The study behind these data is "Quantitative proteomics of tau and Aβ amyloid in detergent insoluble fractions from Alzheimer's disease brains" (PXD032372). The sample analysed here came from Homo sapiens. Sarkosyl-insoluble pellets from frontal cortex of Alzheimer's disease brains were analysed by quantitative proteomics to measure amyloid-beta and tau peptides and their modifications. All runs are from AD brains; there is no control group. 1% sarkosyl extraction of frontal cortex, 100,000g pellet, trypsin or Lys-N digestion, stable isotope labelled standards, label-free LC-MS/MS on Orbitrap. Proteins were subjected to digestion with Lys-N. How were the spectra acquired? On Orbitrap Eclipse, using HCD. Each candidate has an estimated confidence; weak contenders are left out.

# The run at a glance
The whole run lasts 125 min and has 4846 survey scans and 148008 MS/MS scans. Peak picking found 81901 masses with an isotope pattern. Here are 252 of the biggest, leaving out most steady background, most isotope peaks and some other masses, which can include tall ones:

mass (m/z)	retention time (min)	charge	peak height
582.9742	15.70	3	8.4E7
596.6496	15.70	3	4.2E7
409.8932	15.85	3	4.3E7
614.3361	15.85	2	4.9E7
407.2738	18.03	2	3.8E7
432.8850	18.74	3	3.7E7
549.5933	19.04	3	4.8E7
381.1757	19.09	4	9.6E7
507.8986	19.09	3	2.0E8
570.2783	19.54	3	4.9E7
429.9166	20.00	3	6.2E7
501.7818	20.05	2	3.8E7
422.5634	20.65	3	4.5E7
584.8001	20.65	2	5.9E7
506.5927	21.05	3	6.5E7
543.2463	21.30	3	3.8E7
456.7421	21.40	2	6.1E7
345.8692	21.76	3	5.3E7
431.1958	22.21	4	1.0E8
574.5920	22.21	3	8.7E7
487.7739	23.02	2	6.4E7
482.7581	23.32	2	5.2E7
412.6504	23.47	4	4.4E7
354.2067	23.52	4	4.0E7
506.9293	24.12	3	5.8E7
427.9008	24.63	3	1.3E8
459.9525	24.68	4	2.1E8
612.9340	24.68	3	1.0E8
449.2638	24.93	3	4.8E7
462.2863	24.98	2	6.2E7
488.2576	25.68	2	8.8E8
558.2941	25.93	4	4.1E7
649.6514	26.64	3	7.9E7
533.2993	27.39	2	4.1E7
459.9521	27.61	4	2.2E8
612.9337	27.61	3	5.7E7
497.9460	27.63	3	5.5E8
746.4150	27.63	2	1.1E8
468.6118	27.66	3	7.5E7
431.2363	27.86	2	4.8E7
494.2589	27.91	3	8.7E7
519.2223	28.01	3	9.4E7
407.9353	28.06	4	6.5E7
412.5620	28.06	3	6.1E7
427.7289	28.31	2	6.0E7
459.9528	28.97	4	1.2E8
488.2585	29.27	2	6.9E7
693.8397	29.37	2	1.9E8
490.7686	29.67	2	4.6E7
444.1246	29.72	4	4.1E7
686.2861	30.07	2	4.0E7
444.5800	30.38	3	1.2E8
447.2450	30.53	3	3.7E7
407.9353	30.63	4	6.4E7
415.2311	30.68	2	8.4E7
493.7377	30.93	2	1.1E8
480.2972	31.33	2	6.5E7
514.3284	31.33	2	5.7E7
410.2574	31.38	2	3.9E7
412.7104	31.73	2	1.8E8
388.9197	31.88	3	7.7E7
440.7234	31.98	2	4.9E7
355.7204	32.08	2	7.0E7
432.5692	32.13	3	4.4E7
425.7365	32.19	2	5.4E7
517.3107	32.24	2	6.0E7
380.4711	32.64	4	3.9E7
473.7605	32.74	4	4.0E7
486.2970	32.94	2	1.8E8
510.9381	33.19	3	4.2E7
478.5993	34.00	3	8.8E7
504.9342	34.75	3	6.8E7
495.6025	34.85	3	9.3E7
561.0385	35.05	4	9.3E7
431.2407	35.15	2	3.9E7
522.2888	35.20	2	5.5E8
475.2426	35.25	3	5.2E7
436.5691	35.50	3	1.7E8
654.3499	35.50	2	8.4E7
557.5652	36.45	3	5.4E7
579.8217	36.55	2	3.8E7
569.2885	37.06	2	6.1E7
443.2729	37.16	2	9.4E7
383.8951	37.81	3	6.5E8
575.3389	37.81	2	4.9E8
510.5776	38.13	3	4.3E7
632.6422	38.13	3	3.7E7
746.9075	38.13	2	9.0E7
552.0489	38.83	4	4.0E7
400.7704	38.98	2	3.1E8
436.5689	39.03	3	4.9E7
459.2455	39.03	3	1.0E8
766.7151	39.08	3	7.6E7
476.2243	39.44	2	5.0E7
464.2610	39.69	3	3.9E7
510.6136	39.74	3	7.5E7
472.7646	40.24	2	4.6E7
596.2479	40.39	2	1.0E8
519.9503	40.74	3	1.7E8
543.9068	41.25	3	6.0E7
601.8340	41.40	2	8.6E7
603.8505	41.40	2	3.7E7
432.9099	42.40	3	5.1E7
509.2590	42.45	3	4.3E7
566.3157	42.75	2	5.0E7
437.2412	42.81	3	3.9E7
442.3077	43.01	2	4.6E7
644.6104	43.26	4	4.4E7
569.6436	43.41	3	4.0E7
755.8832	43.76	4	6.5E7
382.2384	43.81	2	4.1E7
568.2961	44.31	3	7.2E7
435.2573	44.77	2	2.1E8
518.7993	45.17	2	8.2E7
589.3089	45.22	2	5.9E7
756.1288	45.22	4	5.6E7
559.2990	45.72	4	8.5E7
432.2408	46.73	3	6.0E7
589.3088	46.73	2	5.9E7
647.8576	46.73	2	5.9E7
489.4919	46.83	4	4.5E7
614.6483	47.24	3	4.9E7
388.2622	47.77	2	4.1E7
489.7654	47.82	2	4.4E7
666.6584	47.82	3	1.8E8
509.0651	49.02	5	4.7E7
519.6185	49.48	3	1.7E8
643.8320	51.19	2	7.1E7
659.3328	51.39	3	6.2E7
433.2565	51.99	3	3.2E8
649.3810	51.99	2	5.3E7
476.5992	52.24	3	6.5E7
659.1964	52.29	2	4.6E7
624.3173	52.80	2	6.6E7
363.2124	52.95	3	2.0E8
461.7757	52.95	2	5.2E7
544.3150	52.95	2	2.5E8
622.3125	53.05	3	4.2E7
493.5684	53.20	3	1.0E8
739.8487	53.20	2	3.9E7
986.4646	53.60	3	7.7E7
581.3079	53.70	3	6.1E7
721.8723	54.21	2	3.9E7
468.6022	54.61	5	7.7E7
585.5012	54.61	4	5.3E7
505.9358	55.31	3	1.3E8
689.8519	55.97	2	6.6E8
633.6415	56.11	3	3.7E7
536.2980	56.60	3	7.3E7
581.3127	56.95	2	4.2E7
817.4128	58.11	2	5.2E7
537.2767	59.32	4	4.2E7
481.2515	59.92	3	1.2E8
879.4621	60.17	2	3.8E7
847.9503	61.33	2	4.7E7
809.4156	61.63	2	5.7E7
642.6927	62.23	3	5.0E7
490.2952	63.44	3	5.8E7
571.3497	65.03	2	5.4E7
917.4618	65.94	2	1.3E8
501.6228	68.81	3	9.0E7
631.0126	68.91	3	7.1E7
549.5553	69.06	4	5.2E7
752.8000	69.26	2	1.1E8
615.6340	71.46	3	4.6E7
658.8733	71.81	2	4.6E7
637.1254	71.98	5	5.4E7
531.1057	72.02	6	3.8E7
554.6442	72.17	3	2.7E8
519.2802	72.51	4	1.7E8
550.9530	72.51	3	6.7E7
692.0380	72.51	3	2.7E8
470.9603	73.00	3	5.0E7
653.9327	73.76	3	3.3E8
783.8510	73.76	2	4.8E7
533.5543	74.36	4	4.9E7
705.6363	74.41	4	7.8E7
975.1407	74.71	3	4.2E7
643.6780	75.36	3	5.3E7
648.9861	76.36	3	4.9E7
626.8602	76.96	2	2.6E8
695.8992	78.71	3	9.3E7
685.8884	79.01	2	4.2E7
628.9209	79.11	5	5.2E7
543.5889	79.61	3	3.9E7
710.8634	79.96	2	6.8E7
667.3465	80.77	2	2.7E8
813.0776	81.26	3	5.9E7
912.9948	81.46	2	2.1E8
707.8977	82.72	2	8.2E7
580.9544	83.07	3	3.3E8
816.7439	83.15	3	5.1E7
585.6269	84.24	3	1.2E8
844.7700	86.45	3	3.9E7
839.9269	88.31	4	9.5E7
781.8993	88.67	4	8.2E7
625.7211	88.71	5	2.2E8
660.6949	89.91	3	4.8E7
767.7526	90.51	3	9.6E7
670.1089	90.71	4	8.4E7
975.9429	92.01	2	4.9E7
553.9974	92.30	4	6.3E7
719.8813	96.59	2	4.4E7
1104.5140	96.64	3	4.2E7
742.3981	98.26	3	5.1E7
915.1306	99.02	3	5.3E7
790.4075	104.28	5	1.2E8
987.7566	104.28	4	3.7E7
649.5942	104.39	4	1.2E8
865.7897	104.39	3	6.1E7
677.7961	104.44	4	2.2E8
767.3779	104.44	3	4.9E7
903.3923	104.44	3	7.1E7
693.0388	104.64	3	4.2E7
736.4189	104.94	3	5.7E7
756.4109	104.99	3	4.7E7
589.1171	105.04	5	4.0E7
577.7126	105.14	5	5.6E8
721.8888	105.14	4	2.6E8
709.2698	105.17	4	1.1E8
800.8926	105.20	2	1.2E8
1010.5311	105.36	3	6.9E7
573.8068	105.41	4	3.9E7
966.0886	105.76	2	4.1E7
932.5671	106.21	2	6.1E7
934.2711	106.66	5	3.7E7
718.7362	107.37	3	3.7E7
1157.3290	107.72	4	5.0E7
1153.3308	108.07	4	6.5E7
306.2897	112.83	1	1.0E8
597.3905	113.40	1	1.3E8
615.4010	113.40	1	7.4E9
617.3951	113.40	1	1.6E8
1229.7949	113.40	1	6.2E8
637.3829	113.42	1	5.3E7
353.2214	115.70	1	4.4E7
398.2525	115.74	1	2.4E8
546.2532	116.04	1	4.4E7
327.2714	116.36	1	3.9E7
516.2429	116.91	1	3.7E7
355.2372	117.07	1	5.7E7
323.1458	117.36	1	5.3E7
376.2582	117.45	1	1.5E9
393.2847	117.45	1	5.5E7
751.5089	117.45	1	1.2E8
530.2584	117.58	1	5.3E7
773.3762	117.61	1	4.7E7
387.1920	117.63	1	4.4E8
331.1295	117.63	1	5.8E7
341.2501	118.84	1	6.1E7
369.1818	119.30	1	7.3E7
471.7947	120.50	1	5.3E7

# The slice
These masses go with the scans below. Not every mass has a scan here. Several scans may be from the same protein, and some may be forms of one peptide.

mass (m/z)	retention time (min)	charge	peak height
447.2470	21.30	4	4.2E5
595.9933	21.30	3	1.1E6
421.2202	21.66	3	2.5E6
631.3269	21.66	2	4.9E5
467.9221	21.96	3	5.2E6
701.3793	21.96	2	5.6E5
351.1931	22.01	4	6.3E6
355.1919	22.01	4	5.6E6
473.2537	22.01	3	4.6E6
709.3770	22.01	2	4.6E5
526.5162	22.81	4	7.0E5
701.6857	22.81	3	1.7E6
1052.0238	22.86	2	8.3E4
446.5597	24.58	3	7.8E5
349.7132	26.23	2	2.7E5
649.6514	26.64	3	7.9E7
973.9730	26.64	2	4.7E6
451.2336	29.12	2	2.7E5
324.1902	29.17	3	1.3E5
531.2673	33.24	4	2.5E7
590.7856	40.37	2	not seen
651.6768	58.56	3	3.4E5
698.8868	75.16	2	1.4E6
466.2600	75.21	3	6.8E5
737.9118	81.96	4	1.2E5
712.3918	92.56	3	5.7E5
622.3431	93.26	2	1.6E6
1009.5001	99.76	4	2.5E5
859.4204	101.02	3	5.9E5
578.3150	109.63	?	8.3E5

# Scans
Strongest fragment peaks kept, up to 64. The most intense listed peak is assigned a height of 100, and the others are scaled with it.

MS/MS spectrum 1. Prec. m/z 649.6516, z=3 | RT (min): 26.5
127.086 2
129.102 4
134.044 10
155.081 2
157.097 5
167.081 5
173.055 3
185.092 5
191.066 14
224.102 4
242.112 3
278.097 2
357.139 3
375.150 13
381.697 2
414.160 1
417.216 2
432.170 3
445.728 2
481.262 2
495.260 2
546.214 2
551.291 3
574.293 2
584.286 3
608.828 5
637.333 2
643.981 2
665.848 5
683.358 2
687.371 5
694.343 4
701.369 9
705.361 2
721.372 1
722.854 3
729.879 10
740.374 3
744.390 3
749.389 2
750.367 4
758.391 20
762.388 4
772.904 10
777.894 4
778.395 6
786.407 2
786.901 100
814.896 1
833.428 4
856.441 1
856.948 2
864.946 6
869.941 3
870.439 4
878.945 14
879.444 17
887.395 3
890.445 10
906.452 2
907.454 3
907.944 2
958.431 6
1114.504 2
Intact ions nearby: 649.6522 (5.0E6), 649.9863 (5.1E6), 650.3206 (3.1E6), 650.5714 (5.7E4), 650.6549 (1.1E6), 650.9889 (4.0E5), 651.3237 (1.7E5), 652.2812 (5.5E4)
Peak labels: b21^2 (786.901), b20^2 (758.391), b23^2+i (879.444), b23^2 (878.945), y2 (191.066), y4 (375.150), b12 (890.445), b19^2 (729.879), y1 (134.044), b18^2 (701.369), y12 (958.431), b21-17^2 (778.395), b15^2 (608.828), GV internal (157.097), PS-18 internal (167.081), PS internal (185.092), b17^2 (665.848), GPS-18 internal (224.102), b23-18^2+i (870.439), b10 (762.388), b21-18^2 (777.894), b11 (833.428), GV-28 internal (129.102), y5 (432.170), b7 (551.291), y4-18 (357.139), b23-18^2 (869.941), GPS internal (242.112), y2-18 (173.055), y11 (887.395), b24^2 (907.454), GP-28 internal (127.086), b12^2 (445.728), y7 (546.214), GP internal (155.081), b11^2 (417.216), b10^2 (381.697), p-17^3 (643.981), b20-18^2 (749.389), y3 (278.097), b9 (705.361), b13^2 (495.260), b19-17^2 (721.372), y5-18 (414.160)
Peptide call: KGPGPGGPGGAGVARGGAGGGPSGD - 0.99
Source protein: Neurogranin (NRGN, Q92686)

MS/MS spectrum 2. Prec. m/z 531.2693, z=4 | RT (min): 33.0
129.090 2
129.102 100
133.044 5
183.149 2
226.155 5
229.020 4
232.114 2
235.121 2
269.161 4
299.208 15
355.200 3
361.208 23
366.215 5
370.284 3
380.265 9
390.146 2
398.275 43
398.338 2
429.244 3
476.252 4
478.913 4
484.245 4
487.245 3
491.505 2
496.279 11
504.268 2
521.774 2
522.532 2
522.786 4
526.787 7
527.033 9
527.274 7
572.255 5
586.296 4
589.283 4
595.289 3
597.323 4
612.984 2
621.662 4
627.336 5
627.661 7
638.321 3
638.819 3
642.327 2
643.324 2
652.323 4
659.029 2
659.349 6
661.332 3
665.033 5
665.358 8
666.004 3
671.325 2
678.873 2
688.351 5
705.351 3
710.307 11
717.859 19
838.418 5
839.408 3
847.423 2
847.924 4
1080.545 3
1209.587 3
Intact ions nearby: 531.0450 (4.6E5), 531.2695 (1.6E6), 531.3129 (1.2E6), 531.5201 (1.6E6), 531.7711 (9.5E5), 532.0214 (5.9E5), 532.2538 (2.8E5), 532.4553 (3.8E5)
Peak labels: y12^2 (717.859), y6 (710.307), y3 (366.215), b6 (688.351), y7 (838.418), b5-17 (572.255), immonium C(cam) (133.044), b5 (589.283), y14^2+i (847.924), y12^3 (478.913), y8^2 (476.252), b10^2 (586.296), y2 (269.161), PKEE internal (484.245), y5 (595.289), b4 (429.244), y10 (1209.587), y9 (1080.545), PKE internal (355.200), b6-17 (671.325), b9^2 (521.774), y14^2 (847.423), TQC[Carbamidomethyl] internal (390.146)
Peptide call: KATQC[Carbamidomethyl]VPKEEIKDDNPHL - 0.99
Source protein: GrpE protein homolog 1, mitochondrial (GRPEL1, Q9HAV7)

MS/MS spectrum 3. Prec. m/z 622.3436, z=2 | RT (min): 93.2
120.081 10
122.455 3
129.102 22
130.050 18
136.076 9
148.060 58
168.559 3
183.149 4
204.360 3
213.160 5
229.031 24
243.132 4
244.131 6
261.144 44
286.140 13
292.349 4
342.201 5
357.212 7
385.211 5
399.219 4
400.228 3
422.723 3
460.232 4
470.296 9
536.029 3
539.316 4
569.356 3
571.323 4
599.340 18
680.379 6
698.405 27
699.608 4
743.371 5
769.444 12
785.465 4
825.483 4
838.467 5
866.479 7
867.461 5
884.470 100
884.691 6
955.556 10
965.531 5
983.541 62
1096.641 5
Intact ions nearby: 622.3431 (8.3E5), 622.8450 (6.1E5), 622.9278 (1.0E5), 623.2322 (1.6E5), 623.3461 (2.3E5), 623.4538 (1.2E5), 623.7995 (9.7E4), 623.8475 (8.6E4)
Peak labels: b8 (884.470), b9 (983.541), y1 (148.060), y2 (261.144), b6 (698.405), b5 (599.340), y1-18 (130.050), VAD internal (286.140), b7 (769.444), b4 (470.296), b3 (357.212), b2 (244.131), b9-18 (965.531), y3-18 (342.201), VL internal (213.160), y2-18 (243.132)
Peptide call: KDLLEVADVLE - 0.99
Source protein: GrpE protein homolog 1, mitochondrial (GRPEL1, Q9HAV7)

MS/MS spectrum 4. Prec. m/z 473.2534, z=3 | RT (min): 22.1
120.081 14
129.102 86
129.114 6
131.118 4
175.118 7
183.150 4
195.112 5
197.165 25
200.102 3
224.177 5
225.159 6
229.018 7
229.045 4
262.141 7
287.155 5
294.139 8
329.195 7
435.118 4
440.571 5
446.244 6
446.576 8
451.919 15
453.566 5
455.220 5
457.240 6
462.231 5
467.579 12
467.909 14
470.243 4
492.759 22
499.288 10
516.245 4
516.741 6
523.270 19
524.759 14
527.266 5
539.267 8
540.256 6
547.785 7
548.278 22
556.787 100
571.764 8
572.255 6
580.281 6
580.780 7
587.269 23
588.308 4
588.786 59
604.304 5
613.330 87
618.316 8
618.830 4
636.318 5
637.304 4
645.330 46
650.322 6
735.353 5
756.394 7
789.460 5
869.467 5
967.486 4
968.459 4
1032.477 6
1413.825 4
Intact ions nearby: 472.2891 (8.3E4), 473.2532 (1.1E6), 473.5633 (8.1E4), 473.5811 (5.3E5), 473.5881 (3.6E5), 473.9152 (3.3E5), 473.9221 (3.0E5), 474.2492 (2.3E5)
Peak labels: y10-64^2 (556.787), y11-64^2 (613.330), y10^2 (588.786), y11^2 (645.330), y5 (587.269), y9-64^2 (492.759), y5-64 (523.270), p-64^3 (451.919), y9^2 (524.759), immonium F (120.081), p-17^3 (467.579), y5^2 (294.139), y3-64 (329.195), y1 (175.118), y5-64^2 (262.141), immonium R (129.114), b2-17 (225.159), y11-18^2 (636.318), b2-18 (224.177), y9-17^2 (516.245)
Peptide call: KIQASFRGHM[Oxidation]AR - 0.90
Source protein: Neurogranin (NRGN, Q92686)

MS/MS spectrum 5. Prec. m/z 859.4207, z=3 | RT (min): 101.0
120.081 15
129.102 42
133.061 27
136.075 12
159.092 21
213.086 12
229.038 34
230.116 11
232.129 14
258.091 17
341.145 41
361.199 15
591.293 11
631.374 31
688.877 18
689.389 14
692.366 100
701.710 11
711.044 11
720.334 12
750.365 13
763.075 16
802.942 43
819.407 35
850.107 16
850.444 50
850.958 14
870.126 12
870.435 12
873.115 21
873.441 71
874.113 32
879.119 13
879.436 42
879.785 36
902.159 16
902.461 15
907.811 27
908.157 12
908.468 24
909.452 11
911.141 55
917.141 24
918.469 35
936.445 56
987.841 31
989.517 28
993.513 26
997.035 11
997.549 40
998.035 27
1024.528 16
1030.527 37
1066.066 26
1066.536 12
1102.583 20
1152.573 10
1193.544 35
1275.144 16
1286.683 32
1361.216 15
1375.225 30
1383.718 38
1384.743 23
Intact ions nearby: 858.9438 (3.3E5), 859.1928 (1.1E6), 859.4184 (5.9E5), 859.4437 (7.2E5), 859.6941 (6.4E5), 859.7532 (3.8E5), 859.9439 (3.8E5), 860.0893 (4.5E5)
Peak labels: y12^2 (692.366), b7 (936.445), b15^2 (879.436), y12 (1383.718), y7 (918.469), b9 (1193.544), y6 (819.407), y11 (1286.683), y8 (989.517), immonium W (159.092), y9 (1102.583), y2 (361.199), b6 (750.365), y5 (720.334), immonium Y (136.075), b15-18^2 (870.435), y4 (591.293)
Peptide call: KIETDYWPC[Carbamidomethyl]PPSLAVVETEWR - 0.99
Source protein: Dematin (DMTN, Q08495)

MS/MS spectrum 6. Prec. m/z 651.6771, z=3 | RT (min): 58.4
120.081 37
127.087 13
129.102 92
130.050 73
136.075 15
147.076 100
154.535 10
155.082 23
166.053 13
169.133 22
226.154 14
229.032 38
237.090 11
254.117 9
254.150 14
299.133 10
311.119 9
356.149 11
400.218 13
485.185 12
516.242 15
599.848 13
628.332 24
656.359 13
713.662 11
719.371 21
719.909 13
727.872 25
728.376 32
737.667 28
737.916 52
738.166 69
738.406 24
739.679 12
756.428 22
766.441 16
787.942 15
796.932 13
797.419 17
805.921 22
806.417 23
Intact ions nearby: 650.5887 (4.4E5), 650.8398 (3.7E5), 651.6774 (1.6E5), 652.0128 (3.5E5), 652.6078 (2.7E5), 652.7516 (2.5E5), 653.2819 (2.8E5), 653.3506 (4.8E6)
Peak labels: y1 (147.076), y1-17 (130.050), b13^2+i (728.376), b13^2 (727.872), b7-18 (738.406), b6 (628.332), b15^2+i (806.417), b7 (756.428), b15^2 (805.921), b13-17^2 (719.371), b15-17^2 (797.419), VGP internal (254.150), y4 (400.218), PEEE internal (485.185), PEE internal (356.149)
Peptide call: KEAGELKPEEEITVGPVQ - 0.90
Source protein: Coatomer subunit beta (COPB1, P53618)

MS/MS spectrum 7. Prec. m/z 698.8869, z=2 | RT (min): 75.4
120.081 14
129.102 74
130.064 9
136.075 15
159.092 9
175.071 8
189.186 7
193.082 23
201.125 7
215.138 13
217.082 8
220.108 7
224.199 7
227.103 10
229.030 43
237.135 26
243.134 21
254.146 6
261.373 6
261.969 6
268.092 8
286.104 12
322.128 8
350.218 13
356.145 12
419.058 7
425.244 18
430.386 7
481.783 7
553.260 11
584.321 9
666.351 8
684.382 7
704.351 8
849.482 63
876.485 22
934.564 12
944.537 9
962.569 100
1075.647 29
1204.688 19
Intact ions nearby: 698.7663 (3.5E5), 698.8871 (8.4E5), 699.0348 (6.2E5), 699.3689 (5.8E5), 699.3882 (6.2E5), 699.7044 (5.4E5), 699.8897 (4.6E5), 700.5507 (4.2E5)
Peak labels: b8 (962.569), b7 (849.482), b9 (1075.647), y2 (193.082), b10 (1204.688), b7^2 (425.244), a8 (934.564), y2-18 (175.071), y3 (322.128), b8^2 (481.783)
Peptide call: KHLIEDLIIESS - 0.90
Source protein: Dematin (DMTN, Q08495)

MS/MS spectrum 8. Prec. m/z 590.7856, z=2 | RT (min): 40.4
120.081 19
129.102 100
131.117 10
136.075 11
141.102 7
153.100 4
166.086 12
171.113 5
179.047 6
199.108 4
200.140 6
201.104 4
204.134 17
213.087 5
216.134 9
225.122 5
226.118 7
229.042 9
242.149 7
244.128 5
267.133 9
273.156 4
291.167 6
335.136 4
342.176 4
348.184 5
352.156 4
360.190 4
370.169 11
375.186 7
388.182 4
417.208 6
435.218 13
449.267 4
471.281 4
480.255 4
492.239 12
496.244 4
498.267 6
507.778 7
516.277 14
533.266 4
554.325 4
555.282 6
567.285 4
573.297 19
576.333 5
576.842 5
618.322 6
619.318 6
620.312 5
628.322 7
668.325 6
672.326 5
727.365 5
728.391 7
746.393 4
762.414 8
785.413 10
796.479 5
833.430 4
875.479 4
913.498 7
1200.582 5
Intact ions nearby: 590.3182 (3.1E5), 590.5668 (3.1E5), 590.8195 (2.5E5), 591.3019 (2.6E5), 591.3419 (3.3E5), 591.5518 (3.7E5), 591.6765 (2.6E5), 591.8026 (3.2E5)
Peak labels: nothing assigned
Peptide call: unknown

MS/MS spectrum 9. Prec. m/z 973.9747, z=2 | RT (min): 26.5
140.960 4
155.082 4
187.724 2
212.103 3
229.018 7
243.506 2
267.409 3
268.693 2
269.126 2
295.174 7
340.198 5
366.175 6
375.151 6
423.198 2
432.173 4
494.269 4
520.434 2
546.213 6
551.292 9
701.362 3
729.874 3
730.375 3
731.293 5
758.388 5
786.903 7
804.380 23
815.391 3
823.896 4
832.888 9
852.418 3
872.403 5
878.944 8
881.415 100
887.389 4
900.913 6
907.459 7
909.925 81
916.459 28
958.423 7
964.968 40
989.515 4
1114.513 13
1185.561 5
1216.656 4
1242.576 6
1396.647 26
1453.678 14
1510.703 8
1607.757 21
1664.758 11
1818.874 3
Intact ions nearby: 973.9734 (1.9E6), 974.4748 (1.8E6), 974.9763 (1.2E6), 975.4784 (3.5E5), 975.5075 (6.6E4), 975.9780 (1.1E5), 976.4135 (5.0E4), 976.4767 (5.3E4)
Same neutral mass as scan 1, at another charge and at about the same time. Recurring here: that scan's b21^2, b23^2, b24^2, y4, y5, y7, y11 and y12.
Peak labels: y23^2 (881.415), y24^2 (909.925), p-18^2 (964.968), y18 (1396.647), y21^2 (804.380), y21 (1607.757), y19 (1453.678), y14 (1114.513), y22 (1664.758), y22^2 (832.888), b7 (551.292), b23^2 (878.944), y20 (1510.703), b24^2 (907.459), y12 (958.423), b21^2 (786.903), PGPGG internal (366.175), y24-18^2 (900.913), y16 (1242.576), y7 (546.213), y4 (375.151), y15 (1185.561), y10 (731.293), b20^2 (758.388), b4 (340.198), y23-18^2 (872.403), y11 (887.389), y5 (432.173), b15 (1216.656), GP internal (155.082), b6 (494.269), y22-18^2 (823.896), b13 (989.515), y24 (1818.874), b18^2 (701.362), b19^2+i (730.375), GPG internal (212.103), b19^2 (729.874), PGGPGG internal (423.198), GPGG internal (269.126)
Peptide call: KGPGPGGPGGAGVARGGAGGGPSGD - 0.99
Source protein: Neurogranin (NRGN, Q92686)

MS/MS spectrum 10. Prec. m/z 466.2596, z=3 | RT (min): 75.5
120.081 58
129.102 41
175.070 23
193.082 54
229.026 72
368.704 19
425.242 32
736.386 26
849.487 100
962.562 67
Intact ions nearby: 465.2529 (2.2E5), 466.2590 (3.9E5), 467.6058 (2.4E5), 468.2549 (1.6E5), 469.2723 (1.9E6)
Same neutral mass as scan 7, at another charge and at about the same time. Recurring here: that scan's b7, b7^2, b8 and y2.
Peak labels: b7 (849.487), b8 (962.562), y2 (193.082), b7^2 (425.242), b6 (736.386), y2-18 (175.070), b6^2 (368.704)
Peptide call: KHLIEDLIIESS - 0.90
Source protein: Dematin (DMTN, Q08495)

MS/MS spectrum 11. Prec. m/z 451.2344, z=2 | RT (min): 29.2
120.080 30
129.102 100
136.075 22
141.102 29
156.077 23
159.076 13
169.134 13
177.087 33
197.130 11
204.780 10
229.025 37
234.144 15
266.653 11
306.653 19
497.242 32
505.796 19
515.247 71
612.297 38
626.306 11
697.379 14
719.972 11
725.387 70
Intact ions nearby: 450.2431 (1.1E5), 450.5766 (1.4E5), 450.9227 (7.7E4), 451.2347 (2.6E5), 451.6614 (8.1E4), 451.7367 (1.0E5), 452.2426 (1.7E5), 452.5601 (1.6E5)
Peak labels: b5 (515.247), b7 (725.387), b6 (612.297), y2 (177.087), b5-18 (497.242), b6^2 (306.653), y2-18 (159.076)
Peptide call: KEAADPLAS - 0.85
Source protein: Coatomer subunit beta (COPB1, P53618)

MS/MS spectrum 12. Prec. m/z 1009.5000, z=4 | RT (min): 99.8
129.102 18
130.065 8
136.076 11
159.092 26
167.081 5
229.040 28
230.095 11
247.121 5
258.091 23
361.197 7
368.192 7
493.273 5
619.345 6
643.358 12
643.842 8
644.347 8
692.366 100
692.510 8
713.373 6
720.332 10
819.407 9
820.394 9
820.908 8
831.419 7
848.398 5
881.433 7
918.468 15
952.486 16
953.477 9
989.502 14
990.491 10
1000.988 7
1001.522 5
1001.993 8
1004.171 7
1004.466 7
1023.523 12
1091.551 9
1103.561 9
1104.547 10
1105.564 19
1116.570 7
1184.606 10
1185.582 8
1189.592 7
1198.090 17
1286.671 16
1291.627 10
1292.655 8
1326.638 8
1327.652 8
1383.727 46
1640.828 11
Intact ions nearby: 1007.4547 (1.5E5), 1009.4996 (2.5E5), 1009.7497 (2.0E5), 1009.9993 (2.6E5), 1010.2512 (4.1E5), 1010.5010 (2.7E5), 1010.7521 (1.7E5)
Relative to scan 5, this peptide measures about 1458.73 Da heavier. Shared peaks include scan 5's y2, y5, y6, y7, y8, y11, y12 and y12^2.
Peak labels: y12^2 (692.366), y12 (1383.727), immonium W (159.092), PC[Carbamidomethyl] internal (258.091), b21^2 (1198.090), b9 (952.486), y11 (1286.671), y7 (918.468), y8 (989.502), b6 (643.358), b19^2 (1023.523), immonium Y (136.076), PC[Carbamidomethyl]-28 internal (230.095), y14 (1640.828), y5 (720.332), b12 (1291.627), y6 (819.407), b18^3 (644.347), y14^2 (820.908), y11^2 (643.842), b23^2 (1326.638), y2 (361.197), b21-17^2 (1189.592), PAAQ internal (368.192), b22^3 (831.419)
Peptide call: KFPAAQPPDPNQPAKIETDYWPC[Carbamidomethyl]PPSLAVVETEWR - 0.90
Source protein: Dematin (DMTN, Q08495)

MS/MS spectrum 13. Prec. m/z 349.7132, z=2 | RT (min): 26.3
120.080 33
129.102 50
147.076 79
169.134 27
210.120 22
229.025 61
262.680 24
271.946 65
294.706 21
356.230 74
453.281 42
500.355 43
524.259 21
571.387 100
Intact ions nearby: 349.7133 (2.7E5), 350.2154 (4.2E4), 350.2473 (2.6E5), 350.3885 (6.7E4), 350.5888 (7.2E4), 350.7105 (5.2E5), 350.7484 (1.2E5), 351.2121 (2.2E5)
Peak labels: y2 (147.076), b3 (356.230), b4 (453.281)
Peptide call: KLNPVGA - 0.60
Source protein: GrpE protein homolog 1, mitochondrial (GRPEL1, Q9HAV7), if the peptide is right

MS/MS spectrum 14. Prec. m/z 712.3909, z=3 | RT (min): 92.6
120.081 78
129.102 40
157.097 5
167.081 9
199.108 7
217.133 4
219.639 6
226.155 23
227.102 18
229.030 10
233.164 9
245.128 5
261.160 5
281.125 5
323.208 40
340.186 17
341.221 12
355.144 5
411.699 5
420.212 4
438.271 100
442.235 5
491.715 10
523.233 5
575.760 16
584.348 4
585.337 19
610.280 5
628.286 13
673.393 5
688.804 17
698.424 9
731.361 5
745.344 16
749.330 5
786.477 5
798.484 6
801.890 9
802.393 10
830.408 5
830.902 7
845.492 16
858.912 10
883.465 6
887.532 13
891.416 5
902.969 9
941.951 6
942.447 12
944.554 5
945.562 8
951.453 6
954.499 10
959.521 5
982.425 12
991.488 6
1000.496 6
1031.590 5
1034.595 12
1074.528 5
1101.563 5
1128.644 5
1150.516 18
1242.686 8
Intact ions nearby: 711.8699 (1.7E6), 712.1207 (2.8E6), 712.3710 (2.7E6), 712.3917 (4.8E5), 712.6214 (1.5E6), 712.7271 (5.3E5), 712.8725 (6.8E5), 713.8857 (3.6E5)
Peak labels: immonium F (120.081), y5-17 (585.337), y8 (887.532), y9 (1034.595), b9 (954.499), b16^2 (902.969), b8 (883.465), b10 (1101.563), y7 (786.477), b17^2 (959.521), b8^2 (442.235), y6 (673.393), y5-18 (584.348)
Peptide call: KANINVENAFFTLARDIKA - 0.90
Source protein: Ras-related protein Rab-8A (RAB8A, P61006)
Probably co-isolated: KTHTC[Carbamidomethyl]PPC[Carbamidomethyl]PAPELLGGPSVFLFPPKP [z=4] - y4 (438.271), b5 (628.286), y6 (698.424), y7 (845.492), y8 (944.554), b8 (982.425), y9 (1031.590), y10 (1128.644), b10 (1150.516), y12 (1242.686)

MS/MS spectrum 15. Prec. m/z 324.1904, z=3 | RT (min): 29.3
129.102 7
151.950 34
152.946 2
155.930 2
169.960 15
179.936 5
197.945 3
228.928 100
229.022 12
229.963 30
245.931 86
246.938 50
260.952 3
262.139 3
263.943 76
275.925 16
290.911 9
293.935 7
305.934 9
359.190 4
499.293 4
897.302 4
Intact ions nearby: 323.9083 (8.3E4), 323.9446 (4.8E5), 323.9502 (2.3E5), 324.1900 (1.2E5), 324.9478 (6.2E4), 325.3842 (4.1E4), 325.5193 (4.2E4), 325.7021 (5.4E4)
Peak labels: y3 (359.190), b5 (499.293), y2 (262.139)
Peptide call: KDLAAIPKD - 0.90
Source protein: Dematin (DMTN, Q08495)

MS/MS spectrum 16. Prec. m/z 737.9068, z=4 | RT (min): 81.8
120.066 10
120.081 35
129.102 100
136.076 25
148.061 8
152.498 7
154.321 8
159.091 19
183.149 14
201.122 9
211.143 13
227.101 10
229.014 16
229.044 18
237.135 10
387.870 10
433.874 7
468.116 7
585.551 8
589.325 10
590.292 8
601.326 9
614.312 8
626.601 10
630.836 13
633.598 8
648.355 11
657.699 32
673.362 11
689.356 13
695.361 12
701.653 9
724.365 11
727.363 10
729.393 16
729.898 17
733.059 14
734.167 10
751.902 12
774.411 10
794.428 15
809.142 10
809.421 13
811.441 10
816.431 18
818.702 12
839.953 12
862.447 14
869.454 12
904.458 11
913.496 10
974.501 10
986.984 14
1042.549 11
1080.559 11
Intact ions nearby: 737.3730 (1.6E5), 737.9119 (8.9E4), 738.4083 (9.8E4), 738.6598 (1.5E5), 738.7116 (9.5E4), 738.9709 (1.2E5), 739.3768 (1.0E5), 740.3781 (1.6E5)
Peak labels: nothing assigned
Peptide call: unassigned

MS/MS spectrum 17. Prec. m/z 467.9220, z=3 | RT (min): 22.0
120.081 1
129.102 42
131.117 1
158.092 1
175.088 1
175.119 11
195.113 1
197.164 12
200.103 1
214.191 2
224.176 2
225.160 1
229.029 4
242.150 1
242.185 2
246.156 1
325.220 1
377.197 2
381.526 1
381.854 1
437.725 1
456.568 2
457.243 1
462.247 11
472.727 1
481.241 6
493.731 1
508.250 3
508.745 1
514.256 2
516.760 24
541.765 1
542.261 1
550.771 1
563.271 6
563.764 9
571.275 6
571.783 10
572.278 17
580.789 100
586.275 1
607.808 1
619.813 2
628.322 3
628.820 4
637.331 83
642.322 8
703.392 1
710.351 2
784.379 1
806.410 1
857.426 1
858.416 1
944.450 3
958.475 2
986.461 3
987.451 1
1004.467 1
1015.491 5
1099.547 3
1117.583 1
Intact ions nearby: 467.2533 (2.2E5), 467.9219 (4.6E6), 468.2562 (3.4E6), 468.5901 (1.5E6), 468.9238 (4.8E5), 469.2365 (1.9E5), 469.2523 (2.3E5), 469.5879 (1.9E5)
Relative to scan 4, this peptide measures about 15.99 Da lighter. Shared peaks include that scan's y1. Shifted by that mass, divided by the ion's charge: that scan's y5 to 571.275, y9^2 to 516.760, y10^2 to 580.789, y11^2 to 637.331.
Peak labels: y10^2 (580.789), y11^2 (637.331), y9^2 (516.760), y10-17^2 (572.278), p-17^3 (462.247), y1 (175.119), y10-18^2 (571.783), y8^2 (481.241), y5 (571.275), y9-17 (1015.491), y11-17^2 (628.820), y8-17 (944.450), y9-17^2 (508.250), y11-18^2 (628.322), a2 (214.191), b2 (242.185), y6-17 (710.351), b2-18 (224.176), y3 (377.197), y4 (514.256), y7-17 (857.426), b2-17 (225.160), y8-17^2 (472.727), QA internal (200.103), immonium F (120.081), IQ internal (242.150), y2 (246.156), y1-17 (158.092), y7^2 (437.725)
Peptide call: KIQASFRGHMAR - 0.99
Source protein: Neurogranin (NRGN, Q92686)

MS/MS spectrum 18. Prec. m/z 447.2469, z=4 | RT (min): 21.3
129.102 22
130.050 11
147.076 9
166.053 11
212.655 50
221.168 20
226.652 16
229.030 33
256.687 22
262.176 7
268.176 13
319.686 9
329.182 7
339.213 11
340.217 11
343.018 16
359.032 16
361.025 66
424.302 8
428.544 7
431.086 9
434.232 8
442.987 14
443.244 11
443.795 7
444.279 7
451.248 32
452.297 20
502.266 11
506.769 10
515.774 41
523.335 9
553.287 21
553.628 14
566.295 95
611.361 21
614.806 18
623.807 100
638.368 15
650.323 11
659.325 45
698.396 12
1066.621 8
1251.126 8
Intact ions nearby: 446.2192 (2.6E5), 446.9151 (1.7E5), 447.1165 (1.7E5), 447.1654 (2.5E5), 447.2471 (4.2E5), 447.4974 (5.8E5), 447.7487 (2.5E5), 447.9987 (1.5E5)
Peak labels: y10^2 (623.807), y9^2 (566.295), y11^2 (659.325), y8^2 (515.774), y7^2 (451.248), y14^3 (553.287), b4-17 (452.297), y10-18^2 (614.806), b4-17^2 (226.652), b6-17 (638.368), p-17^4 (442.987), b2-17 (268.176), b8^2 (443.244), y1-17 (130.050), b3-17 (339.213), y11-18^2 (650.323), y8-18^2 (506.769), b6-17^2 (319.686), b5-17 (523.335), y1 (147.076), b8-18^2 (434.232)
Peptide call: KRALADTENLRQRSQ - 0.99
Source protein: GrpE protein homolog 1, mitochondrial (GRPEL1, Q9HAV7)

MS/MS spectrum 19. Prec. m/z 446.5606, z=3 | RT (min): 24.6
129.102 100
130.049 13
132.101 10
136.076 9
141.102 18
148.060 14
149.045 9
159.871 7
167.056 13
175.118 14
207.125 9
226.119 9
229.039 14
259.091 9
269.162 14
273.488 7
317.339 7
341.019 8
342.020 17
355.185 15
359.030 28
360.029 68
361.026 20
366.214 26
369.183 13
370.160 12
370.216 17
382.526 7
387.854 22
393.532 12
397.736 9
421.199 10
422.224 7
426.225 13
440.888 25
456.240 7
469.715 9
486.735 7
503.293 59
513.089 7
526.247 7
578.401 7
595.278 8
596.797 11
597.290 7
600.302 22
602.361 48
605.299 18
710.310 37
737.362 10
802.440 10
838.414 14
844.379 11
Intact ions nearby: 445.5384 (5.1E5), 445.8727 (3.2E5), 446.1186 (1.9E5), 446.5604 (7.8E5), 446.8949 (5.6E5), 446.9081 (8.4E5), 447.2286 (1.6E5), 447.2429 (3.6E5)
Relative to scan 2, this peptide measures about 784.39 Da lighter. The peaks in common include that scan's y2, y3, y5, y6 and y7.
Peak labels: y6 (710.310), y3 (366.214), p-17^3 (440.888), y10^2 (605.299), y2 (269.162), y7 (838.414), b3-18 (369.183), b3-17 (370.160), y1 (132.101), b7-17^2 (421.199), y5 (595.278), b8^2 (486.735), b9-18^2 (526.247)
Peptide call: KEEIKDDNPHL - 0.99
Source protein: GrpE protein homolog 1, mitochondrial (GRPEL1, Q9HAV7)

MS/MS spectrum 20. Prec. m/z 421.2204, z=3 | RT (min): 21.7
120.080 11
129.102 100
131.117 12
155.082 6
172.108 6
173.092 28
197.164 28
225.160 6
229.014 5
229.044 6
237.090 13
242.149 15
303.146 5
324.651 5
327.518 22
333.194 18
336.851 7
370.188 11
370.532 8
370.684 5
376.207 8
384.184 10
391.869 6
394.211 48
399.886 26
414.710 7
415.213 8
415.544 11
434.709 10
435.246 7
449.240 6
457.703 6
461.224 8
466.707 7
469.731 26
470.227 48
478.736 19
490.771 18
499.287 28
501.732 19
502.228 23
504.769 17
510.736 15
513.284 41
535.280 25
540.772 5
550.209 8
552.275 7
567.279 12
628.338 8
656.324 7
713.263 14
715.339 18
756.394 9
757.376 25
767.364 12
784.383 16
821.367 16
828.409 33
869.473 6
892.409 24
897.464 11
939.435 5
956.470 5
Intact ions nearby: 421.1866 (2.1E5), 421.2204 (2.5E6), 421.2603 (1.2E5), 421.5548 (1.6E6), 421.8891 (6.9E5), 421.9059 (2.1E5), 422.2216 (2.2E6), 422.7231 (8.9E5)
Compared with scan 17, the neutral mass is about 140.10 Da lighter. Moved by the same mass, divided by the ion's charge: that scan's y3 to 237.090 (y2 here), y10^2 to 510.736 (y9^2 here), y11^2 to 567.279 (y10^2 here).
Peak labels: b9^2 (513.284), y8-64 (828.409), y2-64 (173.092), p-64^3 (399.886), y10-64^2 (535.280), y7-64 (757.376), y8 (892.409), y9-17^2 (502.228), y9-18^2 (501.732), y9-64^2 (478.736), b9-17^2 (504.769), y7 (821.367), y9^2 (510.736), y2 (237.090), y10^2 (567.279), p-17^3 (415.544), immonium F (120.080), p-18^3 (415.213), b2-17 (225.160), y9-64 (956.470)
Peptide call: KIQASFRGHM[Oxidation]A - 0.99
Source protein: Neurogranin (NRGN, Q92686)

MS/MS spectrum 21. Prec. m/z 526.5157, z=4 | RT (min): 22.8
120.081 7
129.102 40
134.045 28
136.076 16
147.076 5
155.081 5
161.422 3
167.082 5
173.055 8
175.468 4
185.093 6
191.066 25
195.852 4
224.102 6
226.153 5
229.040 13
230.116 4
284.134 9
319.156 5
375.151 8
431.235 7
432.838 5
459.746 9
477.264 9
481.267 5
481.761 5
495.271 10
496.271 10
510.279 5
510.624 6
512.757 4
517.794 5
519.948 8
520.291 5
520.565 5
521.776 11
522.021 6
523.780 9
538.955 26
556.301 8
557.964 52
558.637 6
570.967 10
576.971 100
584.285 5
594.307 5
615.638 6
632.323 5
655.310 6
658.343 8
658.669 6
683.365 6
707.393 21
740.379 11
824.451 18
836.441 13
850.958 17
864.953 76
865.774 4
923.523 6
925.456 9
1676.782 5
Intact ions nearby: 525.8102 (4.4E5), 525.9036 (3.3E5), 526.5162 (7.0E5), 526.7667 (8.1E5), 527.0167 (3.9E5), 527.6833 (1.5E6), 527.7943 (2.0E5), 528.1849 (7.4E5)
Compared with scan 9, the neutral mass is about 156.10 Da heavier. The peaks in common include scan 9's y4. Shifted by that mass, divided by the ion's charge: that scan's b7 to 707.393 (b8 here), b20^2 to 836.441 (b21^2 here), b21^2 to 864.953 (b22^2 here).
Peak labels: b22^3 (576.971), b22^2 (864.953), b21^3 (557.964), y1 (134.045), b20^3 (538.955), y2 (191.066), b8 (707.393), b21^2 (836.441), b18^3 (496.271), b12^2 (495.271), b11^2 (459.746), b17^3 (477.264), b13^2 (523.780), y4 (375.151), y2-18 (173.055), b19^3 (519.948), b10^2 (431.235), PS internal (185.093), y15-18^2 (584.285), PS-18 internal (167.082), GP internal (155.081)
Peptide call: RKGPGPGGPGGAGVARGGAGGGPSGD - 0.99
Source protein: Neurogranin (NRGN, Q92686)

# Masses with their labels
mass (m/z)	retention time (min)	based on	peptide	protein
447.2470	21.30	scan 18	KRALADTENLRQRSQ	GRPEL1
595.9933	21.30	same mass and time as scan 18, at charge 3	KRALADTENLRQRSQ	GRPEL1
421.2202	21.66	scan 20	KIQASFRGHM[Oxidation]A	NRGN
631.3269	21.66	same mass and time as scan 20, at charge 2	KIQASFRGHM[Oxidation]A	NRGN
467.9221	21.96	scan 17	KIQASFRGHMAR	NRGN
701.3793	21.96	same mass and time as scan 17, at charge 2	KIQASFRGHMAR	NRGN
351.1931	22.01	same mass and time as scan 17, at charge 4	KIQASFRGHMAR	NRGN
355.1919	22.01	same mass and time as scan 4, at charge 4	KIQASFRGHM[Oxidation]AR	NRGN
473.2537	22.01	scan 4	KIQASFRGHM[Oxidation]AR	NRGN
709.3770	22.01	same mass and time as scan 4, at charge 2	KIQASFRGHM[Oxidation]AR	NRGN
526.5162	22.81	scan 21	RKGPGPGGPGGAGVARGGAGGGPSGD	NRGN
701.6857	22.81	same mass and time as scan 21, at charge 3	RKGPGPGGPGGAGVARGGAGGGPSGD	NRGN
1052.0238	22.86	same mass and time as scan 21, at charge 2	RKGPGPGGPGGAGVARGGAGGGPSGD	NRGN
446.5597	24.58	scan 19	KEEIKDDNPHL	GRPEL1
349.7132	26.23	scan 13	KLNPVGA (uncertain)	GRPEL1, if the peptide is right
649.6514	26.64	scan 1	KGPGPGGPGGAGVARGGAGGGPSGD	NRGN
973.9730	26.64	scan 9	KGPGPGGPGGAGVARGGAGGGPSGD	NRGN
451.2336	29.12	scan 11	KEAADPLAS	COPB1
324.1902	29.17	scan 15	KDLAAIPKD	DMTN
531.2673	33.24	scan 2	KATQC[Carbamidomethyl]VPKEEIKDDNPHL	GRPEL1
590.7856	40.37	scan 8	no label	-
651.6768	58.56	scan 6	KEAGELKPEEEITVGPVQ	COPB1
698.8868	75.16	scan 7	KHLIEDLIIESS	DMTN
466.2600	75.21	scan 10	KHLIEDLIIESS	DMTN
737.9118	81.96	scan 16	no label	-
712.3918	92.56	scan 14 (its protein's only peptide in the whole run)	KANINVENAFFTLARDIKA	RAB8A (rests on one peptide)
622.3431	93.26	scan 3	KDLLEVADVLE	GRPEL1
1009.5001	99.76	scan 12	KFPAAQPPDPNQPAKIETDYWPC[Carbamidomethyl]PPSLAVVETEWR	DMTN
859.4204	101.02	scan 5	KIETDYWPC[Carbamidomethyl]PPSLAVVETEWR	DMTN
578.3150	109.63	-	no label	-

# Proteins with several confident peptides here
- Scans 1, 4, 9, 17, 20 and 21: 4 peptides of Neurogranin (NRGN, Q92686). These scans cover residues 32-43 and 53-78 of its 78 residues.
- Scans 2, 3, 18 and 19: 4 peptides of GrpE protein homolog 1, mitochondrial (GRPEL1, Q9HAV7). These scans cover residues 79-93 and 109-137 of its 217 residues. Scan 13 may belong here too.
- Scans 5, 7, 10, 12 and 15: 4 peptides of Dematin (DMTN, Q08495). These scans cover residues 42-50 and 160-206 of its 405 residues.
- Scans 6 and 11: 2 peptides of Coatomer subunit beta (COPB1, P53618). These scans cover residues 495-512 and 703-711 of its 953 residues.